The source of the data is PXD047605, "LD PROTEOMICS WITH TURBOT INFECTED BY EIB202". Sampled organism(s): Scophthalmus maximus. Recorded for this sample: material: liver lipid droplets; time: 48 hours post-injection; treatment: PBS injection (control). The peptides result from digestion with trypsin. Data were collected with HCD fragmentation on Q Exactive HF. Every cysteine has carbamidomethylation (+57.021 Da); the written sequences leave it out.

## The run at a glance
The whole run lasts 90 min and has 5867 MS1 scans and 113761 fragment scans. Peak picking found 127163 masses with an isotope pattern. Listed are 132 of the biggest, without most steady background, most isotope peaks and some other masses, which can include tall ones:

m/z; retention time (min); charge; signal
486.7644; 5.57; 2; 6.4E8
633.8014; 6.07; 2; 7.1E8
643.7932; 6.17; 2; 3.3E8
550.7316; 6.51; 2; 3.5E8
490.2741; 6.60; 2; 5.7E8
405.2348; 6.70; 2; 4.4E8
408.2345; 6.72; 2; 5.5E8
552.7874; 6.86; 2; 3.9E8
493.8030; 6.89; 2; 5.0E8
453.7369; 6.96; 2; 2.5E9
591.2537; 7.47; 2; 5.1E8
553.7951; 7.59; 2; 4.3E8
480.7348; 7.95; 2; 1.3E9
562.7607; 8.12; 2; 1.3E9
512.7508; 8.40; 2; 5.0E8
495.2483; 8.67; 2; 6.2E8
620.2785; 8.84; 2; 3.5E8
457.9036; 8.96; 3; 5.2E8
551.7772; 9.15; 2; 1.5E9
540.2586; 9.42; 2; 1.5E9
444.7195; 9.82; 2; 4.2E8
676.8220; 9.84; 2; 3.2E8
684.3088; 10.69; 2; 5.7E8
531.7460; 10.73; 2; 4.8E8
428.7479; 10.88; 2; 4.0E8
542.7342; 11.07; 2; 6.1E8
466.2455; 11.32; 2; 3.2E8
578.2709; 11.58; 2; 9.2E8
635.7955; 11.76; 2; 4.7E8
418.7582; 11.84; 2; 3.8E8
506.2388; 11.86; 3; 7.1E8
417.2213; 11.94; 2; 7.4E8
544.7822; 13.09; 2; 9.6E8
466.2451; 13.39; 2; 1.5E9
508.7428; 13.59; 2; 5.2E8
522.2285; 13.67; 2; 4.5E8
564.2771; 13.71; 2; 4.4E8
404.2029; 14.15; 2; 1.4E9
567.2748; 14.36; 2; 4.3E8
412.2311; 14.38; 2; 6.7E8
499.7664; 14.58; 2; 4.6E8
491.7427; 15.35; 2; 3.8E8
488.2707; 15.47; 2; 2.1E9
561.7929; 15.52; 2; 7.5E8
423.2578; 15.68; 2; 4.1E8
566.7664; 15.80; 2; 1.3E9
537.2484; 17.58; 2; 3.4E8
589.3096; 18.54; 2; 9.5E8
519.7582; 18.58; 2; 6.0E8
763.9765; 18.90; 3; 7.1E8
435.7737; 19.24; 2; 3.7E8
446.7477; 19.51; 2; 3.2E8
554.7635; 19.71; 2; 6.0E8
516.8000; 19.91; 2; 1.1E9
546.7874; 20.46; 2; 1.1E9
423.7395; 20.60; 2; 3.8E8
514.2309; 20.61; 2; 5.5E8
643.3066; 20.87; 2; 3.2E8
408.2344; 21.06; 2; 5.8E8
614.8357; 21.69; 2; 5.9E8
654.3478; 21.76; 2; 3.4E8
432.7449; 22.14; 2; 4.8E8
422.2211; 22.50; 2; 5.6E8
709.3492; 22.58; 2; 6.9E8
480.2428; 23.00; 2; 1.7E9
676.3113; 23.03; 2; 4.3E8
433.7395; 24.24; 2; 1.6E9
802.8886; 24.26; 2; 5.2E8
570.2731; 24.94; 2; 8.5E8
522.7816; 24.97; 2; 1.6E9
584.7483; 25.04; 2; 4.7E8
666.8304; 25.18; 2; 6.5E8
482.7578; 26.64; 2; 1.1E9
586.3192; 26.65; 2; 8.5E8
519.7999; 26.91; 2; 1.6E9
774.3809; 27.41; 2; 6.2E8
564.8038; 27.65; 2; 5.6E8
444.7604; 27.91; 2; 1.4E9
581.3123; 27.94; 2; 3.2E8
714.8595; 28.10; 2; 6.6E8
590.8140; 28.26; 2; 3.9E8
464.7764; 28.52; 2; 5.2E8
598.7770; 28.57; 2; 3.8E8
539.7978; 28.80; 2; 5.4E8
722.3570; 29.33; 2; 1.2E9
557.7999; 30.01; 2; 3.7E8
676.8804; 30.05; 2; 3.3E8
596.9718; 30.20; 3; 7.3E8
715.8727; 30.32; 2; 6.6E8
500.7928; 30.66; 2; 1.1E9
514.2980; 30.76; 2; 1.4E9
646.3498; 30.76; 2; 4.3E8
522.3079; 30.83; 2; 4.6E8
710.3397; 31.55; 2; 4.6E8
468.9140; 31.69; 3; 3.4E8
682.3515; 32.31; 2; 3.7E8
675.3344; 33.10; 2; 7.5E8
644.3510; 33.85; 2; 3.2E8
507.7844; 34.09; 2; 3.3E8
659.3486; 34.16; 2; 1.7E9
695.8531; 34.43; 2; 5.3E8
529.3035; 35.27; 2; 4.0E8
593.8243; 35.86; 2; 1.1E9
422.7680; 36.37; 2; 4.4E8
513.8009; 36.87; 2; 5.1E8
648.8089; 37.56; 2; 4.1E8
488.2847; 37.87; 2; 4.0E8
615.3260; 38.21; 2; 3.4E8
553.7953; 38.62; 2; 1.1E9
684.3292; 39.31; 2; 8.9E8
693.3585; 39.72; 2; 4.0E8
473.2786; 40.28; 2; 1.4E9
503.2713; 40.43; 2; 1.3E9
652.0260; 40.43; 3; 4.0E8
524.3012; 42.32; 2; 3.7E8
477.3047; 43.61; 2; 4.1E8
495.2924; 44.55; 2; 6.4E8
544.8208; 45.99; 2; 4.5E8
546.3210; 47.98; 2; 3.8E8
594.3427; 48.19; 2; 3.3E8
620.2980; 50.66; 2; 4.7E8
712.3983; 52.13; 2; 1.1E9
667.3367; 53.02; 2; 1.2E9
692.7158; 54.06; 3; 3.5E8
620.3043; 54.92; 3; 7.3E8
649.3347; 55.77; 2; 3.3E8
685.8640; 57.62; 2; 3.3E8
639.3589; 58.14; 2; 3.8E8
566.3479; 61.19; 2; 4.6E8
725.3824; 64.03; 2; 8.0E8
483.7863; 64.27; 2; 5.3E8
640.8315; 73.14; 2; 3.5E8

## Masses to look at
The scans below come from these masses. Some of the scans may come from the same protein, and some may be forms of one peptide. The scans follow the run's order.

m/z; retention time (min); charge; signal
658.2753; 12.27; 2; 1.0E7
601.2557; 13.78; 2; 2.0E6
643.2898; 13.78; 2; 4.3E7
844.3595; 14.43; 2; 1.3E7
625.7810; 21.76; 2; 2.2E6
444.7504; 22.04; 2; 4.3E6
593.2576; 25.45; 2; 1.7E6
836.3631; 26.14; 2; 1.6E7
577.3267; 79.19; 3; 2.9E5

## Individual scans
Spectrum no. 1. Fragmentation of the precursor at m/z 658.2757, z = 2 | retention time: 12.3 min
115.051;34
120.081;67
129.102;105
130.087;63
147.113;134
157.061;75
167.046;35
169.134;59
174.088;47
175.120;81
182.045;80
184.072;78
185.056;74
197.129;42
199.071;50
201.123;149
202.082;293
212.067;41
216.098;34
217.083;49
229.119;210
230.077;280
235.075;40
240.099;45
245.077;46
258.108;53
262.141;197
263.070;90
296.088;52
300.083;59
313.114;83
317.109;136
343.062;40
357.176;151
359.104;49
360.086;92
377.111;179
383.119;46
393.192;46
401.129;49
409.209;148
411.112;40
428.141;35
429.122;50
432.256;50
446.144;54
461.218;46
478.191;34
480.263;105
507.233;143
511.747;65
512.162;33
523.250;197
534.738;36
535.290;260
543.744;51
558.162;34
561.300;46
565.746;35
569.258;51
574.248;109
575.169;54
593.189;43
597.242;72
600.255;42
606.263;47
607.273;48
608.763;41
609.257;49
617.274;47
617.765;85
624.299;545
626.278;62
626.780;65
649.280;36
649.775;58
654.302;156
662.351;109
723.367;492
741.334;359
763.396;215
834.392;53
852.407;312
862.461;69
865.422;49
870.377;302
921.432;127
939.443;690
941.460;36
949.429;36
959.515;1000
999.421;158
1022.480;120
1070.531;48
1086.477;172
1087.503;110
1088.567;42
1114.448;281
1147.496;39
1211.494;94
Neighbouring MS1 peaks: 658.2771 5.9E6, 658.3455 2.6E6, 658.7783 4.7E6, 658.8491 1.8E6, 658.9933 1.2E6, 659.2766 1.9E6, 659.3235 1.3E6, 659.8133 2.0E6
Suggested sequence: NDM[Oxidation]SEVTNFDK
Chance of being right: 99%
Ions assigned: imm(F) 120.081; y1-18 129.102; y1-17 130.087; y1 147.113; a2 202.082; b2-18 212.067; b2 230.077; y2 262.141; b3-64 313.114; b3-18 359.104; b3-17 360.086; b3 377.111; y3 409.209; y8-18^2 461.218; int. TNFD 478.191; y9-64^2 511.747; y4 523.250; y9-18^2 534.738; y9^2 543.744; b5 593.189; y5-17 607.273; y5 624.299; precursor-64^2 626.278; precursor-64^2 13C 626.780; y6 723.367; y7 852.407; y8-18 921.432; y8 939.443; y9-64 1022.480; y9 1086.477
Another precursor seems to contribute: SNDEESFNMSR/2 at m/z 658.27, with y1 175.120; b3 317.109; y3 393.192; y4 507.233; y5 654.302; y6 741.334; y7 870.377; y8 999.421; y9 1114.448

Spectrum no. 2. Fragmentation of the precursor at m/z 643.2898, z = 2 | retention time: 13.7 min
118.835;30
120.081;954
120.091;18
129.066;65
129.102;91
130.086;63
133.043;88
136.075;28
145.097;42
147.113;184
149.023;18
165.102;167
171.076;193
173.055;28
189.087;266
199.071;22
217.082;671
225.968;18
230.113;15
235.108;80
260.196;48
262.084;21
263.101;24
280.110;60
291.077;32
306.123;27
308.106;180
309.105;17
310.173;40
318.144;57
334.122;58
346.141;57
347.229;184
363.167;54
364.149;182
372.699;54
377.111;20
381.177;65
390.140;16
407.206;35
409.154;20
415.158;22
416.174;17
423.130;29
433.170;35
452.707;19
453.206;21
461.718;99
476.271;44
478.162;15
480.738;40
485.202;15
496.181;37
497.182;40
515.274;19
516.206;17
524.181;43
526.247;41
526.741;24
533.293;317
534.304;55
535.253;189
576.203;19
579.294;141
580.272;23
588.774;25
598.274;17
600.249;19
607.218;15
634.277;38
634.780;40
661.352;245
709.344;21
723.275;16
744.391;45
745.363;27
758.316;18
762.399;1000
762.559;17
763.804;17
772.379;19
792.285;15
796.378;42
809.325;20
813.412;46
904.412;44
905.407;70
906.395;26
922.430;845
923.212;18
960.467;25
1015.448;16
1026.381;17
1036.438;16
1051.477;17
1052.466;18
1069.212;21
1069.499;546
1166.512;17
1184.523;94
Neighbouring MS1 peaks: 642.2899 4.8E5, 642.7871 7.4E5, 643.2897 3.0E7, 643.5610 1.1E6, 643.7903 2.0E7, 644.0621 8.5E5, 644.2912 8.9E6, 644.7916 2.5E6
Suggested sequence: TDFCTQGESIK
Chance of being right: 99%
Ions assigned: imm(F) 120.081; y1-18 129.102; y1-17 130.086; imm(C(cam)) 133.043; y1 147.113; a2 189.087; b2-18 199.071; b2 217.082; int. TQ 230.113; int. DF-28 235.108; y2 260.196; int. CT 262.084; int. DF 263.101; int. FC-28 280.110; int. FC 308.106; b3-18 346.141; y3 347.229; b3 364.149; y7-18^2 372.699; int. FCT 409.154; int. TQGE 416.174; int. DFC 423.130; y8-17^2 453.206; y8^2 461.718; y4 476.271; b4 524.181; y9-18^2 526.247; y9-17^2 526.741; y5 533.293; y9^2 535.253; b5-18 607.218; precursor-17^2 634.780; y6 661.352; y7-18 744.391; y7 762.399; y8-18 904.412; y8-17 905.407; y8 922.430; b9 1026.381; y9-17 1052.466; y9 1069.499; y10-18 1166.512; y10 1184.523

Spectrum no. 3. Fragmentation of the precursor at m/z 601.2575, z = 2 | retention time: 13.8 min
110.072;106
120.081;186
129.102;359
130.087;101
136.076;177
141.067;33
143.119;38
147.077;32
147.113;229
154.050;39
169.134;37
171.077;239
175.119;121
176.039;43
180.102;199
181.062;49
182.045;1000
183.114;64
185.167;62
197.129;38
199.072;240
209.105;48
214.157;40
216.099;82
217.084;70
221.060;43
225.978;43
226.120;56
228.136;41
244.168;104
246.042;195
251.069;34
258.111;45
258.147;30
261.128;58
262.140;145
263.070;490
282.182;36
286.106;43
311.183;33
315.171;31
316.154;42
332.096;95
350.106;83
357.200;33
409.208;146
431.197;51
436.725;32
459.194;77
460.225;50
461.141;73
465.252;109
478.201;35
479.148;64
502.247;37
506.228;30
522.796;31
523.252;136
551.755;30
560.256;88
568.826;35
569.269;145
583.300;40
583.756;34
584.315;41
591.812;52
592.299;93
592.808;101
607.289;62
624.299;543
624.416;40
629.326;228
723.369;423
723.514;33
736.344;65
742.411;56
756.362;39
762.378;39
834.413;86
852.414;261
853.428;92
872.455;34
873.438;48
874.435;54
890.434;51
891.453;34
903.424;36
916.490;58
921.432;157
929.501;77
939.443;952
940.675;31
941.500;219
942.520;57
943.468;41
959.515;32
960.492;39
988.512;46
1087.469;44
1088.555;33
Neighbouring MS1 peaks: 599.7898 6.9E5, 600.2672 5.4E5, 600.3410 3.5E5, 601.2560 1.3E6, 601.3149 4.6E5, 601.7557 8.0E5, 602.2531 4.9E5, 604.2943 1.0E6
Against scan 1, the neutral mass is about 114.04 Da lighter. Shared peaks include that scan's y1, y2, y3, y4, y5, y6, y7 and y8. Moved by the same mass: that scan's b3 to 263.070 (b2 here), b5 to 479.148 (b4 here).
Suggested sequence: DM[Oxidation]SEVTNFDK
Chance of being right: 99%
Ions assigned: imm(F) 120.081; y1-18 129.102; y1-17 130.087; y1 147.113; b2-64 199.072; y2 262.140; b2 263.070; b3-64 286.106; b3-18 332.096; b3 350.106; y3 409.208; b4 479.148; y4-17 506.228; y4 523.252; y5 624.299; y6 723.369; y7 852.414; y8-18 921.432; y8 939.443

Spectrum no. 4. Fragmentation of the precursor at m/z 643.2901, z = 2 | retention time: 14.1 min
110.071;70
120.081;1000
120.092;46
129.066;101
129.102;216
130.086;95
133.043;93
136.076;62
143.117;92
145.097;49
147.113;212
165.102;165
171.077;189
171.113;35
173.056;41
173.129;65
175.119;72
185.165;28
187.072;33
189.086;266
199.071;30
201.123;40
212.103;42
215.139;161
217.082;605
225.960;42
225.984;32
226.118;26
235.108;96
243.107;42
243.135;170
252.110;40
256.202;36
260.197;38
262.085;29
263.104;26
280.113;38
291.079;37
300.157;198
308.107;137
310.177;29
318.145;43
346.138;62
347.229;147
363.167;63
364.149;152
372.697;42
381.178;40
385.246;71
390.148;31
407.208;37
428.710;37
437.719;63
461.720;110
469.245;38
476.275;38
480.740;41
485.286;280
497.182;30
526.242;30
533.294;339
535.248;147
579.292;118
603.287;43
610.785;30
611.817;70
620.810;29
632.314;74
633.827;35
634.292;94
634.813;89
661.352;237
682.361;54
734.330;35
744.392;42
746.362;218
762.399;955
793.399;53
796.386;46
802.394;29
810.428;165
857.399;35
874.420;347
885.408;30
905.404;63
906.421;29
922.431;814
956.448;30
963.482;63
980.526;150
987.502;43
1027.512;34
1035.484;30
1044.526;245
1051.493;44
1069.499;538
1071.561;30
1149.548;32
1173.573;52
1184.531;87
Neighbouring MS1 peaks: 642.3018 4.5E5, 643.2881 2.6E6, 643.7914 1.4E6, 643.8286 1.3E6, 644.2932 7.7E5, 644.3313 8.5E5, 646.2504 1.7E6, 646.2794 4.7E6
The same precursor as scan 2 and at about the same time. The peaks in common include that scan's y5, y6, y7, y8, y8^2, y9, y9^2 and y10.
Suggested sequence: TDFCTQGESIK
Chance of being right: 99%
Ions assigned: imm(F) 120.081; y1-18 129.102; y1-17 130.086; imm(C(cam)) 133.043; y1 147.113; int. SI-28 173.129; int. GE 187.072; a2 189.086; b2-18 199.071; int. SI 201.123; b2 217.082; int. DF-28 235.108; y2 260.197; int. CT 262.085; int. DF 263.104; int. FC-28 280.113; int. FC 308.107; b3-18 346.138; y3 347.229; b3 364.149; y7-18^2 372.697; y8^2 461.720; y4 476.275; y9-18^2 526.242; y5 533.294; y9^2 535.248; y6 661.352; y7-18 744.392; y7 762.399; y8-17 905.404; y8 922.431; y9-18 1051.493; y9 1069.499; y10 1184.531
Another precursor seems to contribute: IEGIQNM[Oxidation]PNVR/2 at m/z 643.83, with y1 175.119; b2 243.135; b3 300.157; y4 485.286; y6 746.362; y7 874.420; y8 987.502; y9 1044.526; y10 1173.573

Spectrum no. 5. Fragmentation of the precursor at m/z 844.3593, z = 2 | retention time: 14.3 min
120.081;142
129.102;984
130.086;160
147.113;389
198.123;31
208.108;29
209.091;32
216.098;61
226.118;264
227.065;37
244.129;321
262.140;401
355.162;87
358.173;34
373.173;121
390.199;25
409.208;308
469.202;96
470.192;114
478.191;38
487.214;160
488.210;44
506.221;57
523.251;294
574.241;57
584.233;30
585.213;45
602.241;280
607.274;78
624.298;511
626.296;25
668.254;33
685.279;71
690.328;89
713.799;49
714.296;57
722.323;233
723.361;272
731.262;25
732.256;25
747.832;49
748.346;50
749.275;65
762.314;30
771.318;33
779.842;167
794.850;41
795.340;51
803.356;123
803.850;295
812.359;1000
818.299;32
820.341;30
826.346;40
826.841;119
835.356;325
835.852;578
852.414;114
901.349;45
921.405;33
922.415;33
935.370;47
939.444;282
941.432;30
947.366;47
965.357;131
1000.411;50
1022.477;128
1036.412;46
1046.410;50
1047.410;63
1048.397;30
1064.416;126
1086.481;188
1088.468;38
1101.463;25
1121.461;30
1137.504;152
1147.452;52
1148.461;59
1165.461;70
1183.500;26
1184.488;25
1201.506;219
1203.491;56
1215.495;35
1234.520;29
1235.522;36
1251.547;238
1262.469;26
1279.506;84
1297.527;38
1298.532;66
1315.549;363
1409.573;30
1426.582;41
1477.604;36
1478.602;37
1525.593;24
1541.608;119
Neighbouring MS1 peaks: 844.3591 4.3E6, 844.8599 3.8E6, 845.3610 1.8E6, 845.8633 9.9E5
Against scan 1, the neutral mass is about 372.17 Da heavier. Recurring here: that scan's y2, y3, y4, y5, y6, y7, y8 and y9. Moved by the same mass: that scan's b2 to 602.241 (b5 here), b3 to 749.275 (b6 here), b5 to 965.357 (b8 here).
Suggested sequence: [Acetyl]-SDKNDM[Oxidation]SEVTNFDK
Chance of being right: 99%
Ions assigned: imm(F) 120.081; y1-18 129.102; y1-17 130.086; y1 147.113; int. TN 216.098; b2-18 227.065; y2-18 244.129; y2 262.140; b3-18 355.162; int. DKN 358.173; b3 373.173; y3 409.208; b4-18 469.202; b4-17 470.192; int. TNFD 478.191; b4 487.214; y4-17 506.221; y4 523.251; b10-18^2 574.241; b5-18 584.233; b5-17 585.213; b5 602.241; y5-17 607.274; y5 624.298; b6-64 685.279; y12-64^2 690.328; b12^2 713.799; b12^2 13C 714.296; y12^2 722.323; y6 723.361; b6-18 731.262; b6-17 732.256; b6 749.275; b13-18^2 762.314; b13^2 771.318; y13^2 779.842; precursor-64^2 812.359; b7-18 818.299; precursor-18^2 835.356; precursor-17^2 835.852; y7 852.414; b8-64 901.349; y8-17 922.415; y8 939.444; b8 965.357; y9-64 1022.477; b9-18 1046.410; b9-17 1047.410; b9 1064.416; y9 1086.481; y10-64 1137.504; b10-18 1147.452; b10-17 1148.461; b10 1165.461; y10-18 1183.500; y10-17 1184.488; y10 1201.506; y11-64 1251.547; b11-17 1262.469; b11 1279.506; y11-18 1297.527; y11-17 1298.532; y11 1315.549; b12-17 1409.573; b12 1426.582; b13-64 1477.604; b13-64 13C 1478.602; b13 1541.608

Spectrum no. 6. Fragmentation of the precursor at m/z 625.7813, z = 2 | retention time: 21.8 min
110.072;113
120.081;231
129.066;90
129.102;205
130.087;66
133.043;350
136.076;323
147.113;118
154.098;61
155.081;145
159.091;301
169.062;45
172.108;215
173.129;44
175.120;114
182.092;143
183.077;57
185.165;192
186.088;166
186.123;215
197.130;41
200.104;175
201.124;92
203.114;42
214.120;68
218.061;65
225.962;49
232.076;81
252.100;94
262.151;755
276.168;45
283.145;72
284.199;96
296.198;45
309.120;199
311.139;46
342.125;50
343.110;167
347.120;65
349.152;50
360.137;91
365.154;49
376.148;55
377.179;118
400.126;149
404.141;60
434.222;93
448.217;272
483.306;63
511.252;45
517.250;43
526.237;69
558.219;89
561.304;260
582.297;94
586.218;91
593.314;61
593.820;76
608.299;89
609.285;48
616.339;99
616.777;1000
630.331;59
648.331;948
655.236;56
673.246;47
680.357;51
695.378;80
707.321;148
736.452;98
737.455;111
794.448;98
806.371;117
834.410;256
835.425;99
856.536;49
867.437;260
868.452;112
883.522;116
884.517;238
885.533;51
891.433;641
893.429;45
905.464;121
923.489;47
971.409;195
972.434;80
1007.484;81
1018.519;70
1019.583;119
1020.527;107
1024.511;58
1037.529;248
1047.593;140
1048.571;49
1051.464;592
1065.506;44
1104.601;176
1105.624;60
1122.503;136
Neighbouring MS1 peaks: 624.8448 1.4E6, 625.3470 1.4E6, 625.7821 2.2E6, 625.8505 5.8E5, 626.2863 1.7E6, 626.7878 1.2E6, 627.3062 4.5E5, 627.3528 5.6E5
Suggested sequence: QACGWSLADSR
Chance of being right: 99%
Ions assigned: imm(C(cam)) 133.043; imm(W) 159.091; a2 172.108; int. SL-28 173.129; y1 175.120; b2-18 182.092; b2-17 183.077; b2 200.104; int. SL 201.124; int. CG 218.061; int. AC 232.076; y2 262.151; b3-18 342.125; b3-17 343.110; b3 360.137; y3 377.179; b4-17 400.126; int. CGW 404.141; y4 448.217; y9^2 526.237; y5 561.304; precursor-18^2 616.777; y6-18 630.331; y6 648.331; b6-17 673.246; y7 834.410; y8 891.433; b9-18 971.409; y9 1051.464; y10 1122.503

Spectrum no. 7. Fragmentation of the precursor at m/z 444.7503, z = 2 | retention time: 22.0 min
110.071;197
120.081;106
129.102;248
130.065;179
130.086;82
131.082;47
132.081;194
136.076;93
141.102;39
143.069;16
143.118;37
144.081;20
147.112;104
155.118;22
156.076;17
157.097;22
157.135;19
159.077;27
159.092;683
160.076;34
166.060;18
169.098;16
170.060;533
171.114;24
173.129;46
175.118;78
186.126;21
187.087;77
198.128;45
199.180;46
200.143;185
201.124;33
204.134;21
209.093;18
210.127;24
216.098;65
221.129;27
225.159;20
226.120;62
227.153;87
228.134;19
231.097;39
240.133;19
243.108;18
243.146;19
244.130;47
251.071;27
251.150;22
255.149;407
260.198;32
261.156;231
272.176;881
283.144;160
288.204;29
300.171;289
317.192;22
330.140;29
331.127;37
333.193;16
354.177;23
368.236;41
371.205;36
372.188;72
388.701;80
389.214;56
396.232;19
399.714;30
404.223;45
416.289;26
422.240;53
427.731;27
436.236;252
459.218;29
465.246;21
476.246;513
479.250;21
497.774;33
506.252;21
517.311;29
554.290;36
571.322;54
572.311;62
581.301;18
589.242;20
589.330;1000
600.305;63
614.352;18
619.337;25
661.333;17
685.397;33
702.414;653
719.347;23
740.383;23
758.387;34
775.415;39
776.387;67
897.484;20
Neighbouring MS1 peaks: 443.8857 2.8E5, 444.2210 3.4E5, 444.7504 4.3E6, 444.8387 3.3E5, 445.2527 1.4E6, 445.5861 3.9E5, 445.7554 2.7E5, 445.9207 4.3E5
Suggested sequence: WLLSQNK
Chance of being right: 50%
Other contenders: WLISQNK (50%)
Leucine and isoleucine cannot be told apart here.
Ions assigned, taking the likeliest candidate: y1-18 129.102; y1-17 130.086; y1 147.112; imm(W) 159.092; int. LS-28 173.129; int. LS 201.124; int. SQ 216.098; int. QN 243.108; y2-18 243.146; y2-17 244.130; y2 261.156; a2 272.176; b2 300.171; int. SQN 330.140; y3-18 371.205; y3-17 372.188; y3 389.214; precursor-17^2 436.236; y4-17 459.218; y4 476.246; y5-18 571.322; y5 589.330; y6 702.414

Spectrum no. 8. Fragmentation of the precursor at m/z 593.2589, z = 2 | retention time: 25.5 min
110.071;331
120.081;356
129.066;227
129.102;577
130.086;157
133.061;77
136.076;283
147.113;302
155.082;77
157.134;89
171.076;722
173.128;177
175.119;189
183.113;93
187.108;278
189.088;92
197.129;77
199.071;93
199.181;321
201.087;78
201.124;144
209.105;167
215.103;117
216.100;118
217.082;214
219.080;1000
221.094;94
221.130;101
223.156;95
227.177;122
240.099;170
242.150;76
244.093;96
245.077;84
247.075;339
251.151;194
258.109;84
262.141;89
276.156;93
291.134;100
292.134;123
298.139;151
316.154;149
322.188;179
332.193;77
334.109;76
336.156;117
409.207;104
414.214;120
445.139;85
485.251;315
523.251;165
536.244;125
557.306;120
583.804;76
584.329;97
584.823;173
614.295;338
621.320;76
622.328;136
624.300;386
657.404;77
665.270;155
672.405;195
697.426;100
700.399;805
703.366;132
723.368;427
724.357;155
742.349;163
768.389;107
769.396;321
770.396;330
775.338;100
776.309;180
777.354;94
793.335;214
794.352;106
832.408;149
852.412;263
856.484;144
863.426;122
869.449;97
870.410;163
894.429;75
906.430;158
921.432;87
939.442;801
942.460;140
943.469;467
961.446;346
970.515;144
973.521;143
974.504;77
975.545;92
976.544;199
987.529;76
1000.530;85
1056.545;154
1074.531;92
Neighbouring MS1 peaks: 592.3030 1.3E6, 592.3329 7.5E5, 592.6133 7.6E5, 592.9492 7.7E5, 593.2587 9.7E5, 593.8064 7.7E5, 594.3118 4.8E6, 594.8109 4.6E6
Against scan 3, this peptide measures about 16.00 Da lighter. Recurring here: scan 3's y1, y2, y3, y4, y5, y6, y7 and y8. Shifted by that mass: scan 3's b2 to 247.075, b3 to 334.109.
Suggested sequence: DMSEVTNFDK
Chance of being right: 99%
Ions assigned: imm(F) 120.081; y1-18 129.102; y1-17 130.086; y1 147.113; a2 219.080; b2 247.075; y2 262.141; b3 334.109; y3 409.207; b4-18 445.139; y4 523.251; y5 624.300; y6 723.368; y7 852.412; y8-18 921.432; y8 939.442

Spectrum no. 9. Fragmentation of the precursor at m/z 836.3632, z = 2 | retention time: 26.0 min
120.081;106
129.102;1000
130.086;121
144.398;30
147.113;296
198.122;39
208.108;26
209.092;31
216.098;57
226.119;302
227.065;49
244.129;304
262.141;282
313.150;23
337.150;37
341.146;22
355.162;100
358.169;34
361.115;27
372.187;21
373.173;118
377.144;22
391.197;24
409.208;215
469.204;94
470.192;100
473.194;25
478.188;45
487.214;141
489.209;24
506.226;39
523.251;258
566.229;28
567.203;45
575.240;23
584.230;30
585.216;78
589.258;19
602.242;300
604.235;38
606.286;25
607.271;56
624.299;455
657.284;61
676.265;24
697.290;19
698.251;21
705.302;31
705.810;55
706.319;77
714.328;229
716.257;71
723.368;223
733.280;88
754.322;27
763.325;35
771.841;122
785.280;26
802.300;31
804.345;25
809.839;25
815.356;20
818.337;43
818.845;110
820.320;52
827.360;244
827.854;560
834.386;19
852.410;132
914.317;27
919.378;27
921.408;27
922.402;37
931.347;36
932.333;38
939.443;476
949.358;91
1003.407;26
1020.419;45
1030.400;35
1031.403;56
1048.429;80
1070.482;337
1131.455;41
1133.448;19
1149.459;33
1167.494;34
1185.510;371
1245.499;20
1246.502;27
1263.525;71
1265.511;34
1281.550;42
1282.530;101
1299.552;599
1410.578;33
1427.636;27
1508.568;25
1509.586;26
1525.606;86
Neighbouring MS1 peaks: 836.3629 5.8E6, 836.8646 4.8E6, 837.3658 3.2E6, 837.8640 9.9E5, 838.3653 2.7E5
Compared with scan 5, the neutral mass is about 15.99 Da lighter. Recurring here: that scan's y1, y2, y3, y4, y5, y6, y7 and y8. Shifted by that mass: that scan's b6 to 733.280, b8 to 949.358, b9 to 1048.429, b11 to 1263.525, b12 to 1410.578.
Suggested sequence: [Acetyl]-SDKNDMSEVTNFDK
Chance of being right: 99%
Ions assigned: imm(F) 120.081; y1-18 129.102; y1-17 130.086; y1 147.113; int. TN 216.098; b2-18 227.065; y2-18 244.129; y2 262.141; b3-18 355.162; int. DKN 358.169; int. NDM 361.115; b3 373.173; int. NFD 377.144; y3-18 391.197; y3 409.208; b4-18 469.204; b4-17 470.192; b4 487.214; int. KNDM 489.209; y4-17 506.226; y4 523.251; b10-18^2 566.229; b10^2 575.240; b5-18 584.230; b5-17 585.216; b5 602.242; y5-18 606.286; y5-17 607.271; y5 624.299; y12-17^2 705.810; y12-17^2 13C 706.319; y12^2 714.328; b6-17 716.257; y6 723.368; b6 733.280; y13-17^2 763.325; y13^2 771.841; b7-18 802.300; b7 820.320; precursor-18^2 827.360; precursor-17^2 827.854; y7 852.410; b8-18 931.347; b8-17 932.333; y8 939.443; b8 949.358; b9-17 1031.403; b9 1048.429; y9 1070.482; b10-18 1131.455; y10-18 1167.494; y10 1185.510; b11-18 1245.499; b11-18 13C 1246.502; b11 1263.525; y11-18 1281.550; y11-17 1282.530; y11 1299.552; b12 1410.578; y12 1427.636; b13 1525.606

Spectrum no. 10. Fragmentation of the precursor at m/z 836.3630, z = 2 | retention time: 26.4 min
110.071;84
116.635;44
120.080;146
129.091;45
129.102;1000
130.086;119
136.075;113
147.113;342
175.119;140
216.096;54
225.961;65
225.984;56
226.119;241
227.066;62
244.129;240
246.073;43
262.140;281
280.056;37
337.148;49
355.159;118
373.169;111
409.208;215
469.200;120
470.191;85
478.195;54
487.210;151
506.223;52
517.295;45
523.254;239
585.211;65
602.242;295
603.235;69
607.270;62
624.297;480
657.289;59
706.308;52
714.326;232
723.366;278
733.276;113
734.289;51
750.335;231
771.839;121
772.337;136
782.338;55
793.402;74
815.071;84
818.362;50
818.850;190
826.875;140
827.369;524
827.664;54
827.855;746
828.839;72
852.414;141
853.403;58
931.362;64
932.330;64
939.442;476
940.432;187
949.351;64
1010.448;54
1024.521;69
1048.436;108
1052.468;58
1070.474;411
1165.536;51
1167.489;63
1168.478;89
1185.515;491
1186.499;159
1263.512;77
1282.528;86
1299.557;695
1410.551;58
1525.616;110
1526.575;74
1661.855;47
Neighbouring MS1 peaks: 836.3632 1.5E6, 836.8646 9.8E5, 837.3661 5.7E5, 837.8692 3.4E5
The same precursor as scan 9 and at about the same time. Recurring here: scan 9's y6, y7, y8, y9, y10, y11, y12^2 and y13^2.
Suggested sequence: [Acetyl]-SDKNDMSEVTNFDK
Chance of being right: 99%
Ions assigned: imm(F) 120.080; y1-18 129.102; y1-17 130.086; y1 147.113; int. TN 216.096; b2-18 227.066; y2-18 244.129; y2 262.140; b3-18 355.159; b3 373.169; y3 409.208; b4-18 469.200; b4-17 470.191; int. TNFD 478.195; b4 487.210; y4-17 506.223; y4 523.254; b5-17 585.211; b5 602.242; y5-17 607.270; y5 624.297; y12^2 714.326; y6 723.366; b6 733.276; y13^2 771.839; y13^2 13C 772.337; precursor-18^2 827.369; precursor-17^2 827.855; y7 852.414; b8-18 931.362; b8-17 932.330; y8 939.442; b8 949.351; b9 1048.436; y9-18 1052.468; y9 1070.474; y10-18 1167.489; y10-17 1168.478; y10 1185.515; b11 1263.512; y11-17 1282.528; y11 1299.557; b13 1525.616

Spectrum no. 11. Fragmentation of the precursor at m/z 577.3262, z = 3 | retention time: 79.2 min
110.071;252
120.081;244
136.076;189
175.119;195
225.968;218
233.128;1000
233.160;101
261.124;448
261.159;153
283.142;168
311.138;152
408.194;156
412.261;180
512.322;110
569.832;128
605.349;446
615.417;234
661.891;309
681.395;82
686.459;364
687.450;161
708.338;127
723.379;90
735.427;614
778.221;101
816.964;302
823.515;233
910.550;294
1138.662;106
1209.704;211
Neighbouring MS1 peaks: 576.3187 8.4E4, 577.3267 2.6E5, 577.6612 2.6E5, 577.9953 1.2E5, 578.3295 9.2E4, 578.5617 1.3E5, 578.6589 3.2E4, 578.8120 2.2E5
Suggested sequence: no confident match

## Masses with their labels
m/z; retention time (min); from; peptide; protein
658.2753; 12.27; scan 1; NDM[Oxidation]SEVTNFDK; Thymosin beta 4 (A0A2U9AWL8)
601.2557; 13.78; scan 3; DM[Oxidation]SEVTNFDK; Thymosin beta 4 (A0A2U9AWL8)
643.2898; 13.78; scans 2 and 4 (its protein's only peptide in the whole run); TDFCTQGESIK; Lipocalin/cytosolic fatty-acid binding domain-containing protein (A0A8D3AZB0) (rests on one peptide)
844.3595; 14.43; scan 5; [Acetyl]-SDKNDM[Oxidation]SEVTNFDK; Thymosin beta 4 (A0A2U9AWL8)
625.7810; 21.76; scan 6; QACGWSLADSR; Solute carrier family 22 member 3 (A0A2U9CWV1)
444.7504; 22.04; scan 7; WLLSQNK (I or L uncertain); Solute carrier family 22 member 3 (A0A2U9CWV1)
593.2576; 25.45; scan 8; DMSEVTNFDK; Thymosin beta 4 (A0A2U9AWL8)
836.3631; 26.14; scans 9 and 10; [Acetyl]-SDKNDMSEVTNFDK; Thymosin beta 4 (A0A2U9AWL8)
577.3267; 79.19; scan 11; not assigned; -

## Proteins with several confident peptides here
- Scans 1, 3, 5, 8, 9 and 10: 3 peptides of Thymosin beta 4 (SMAX5B_022034, A0A2U9AWL8). These scans cover residues 38-51 of its 80 residues.
- Scans 6 and 7: 2 peptides of Solute carrier family 22 member 3 (SMAX5B_000081, A0A2U9CWV1). These scans cover residues 60-70 and 286-292 of its 1000 residues.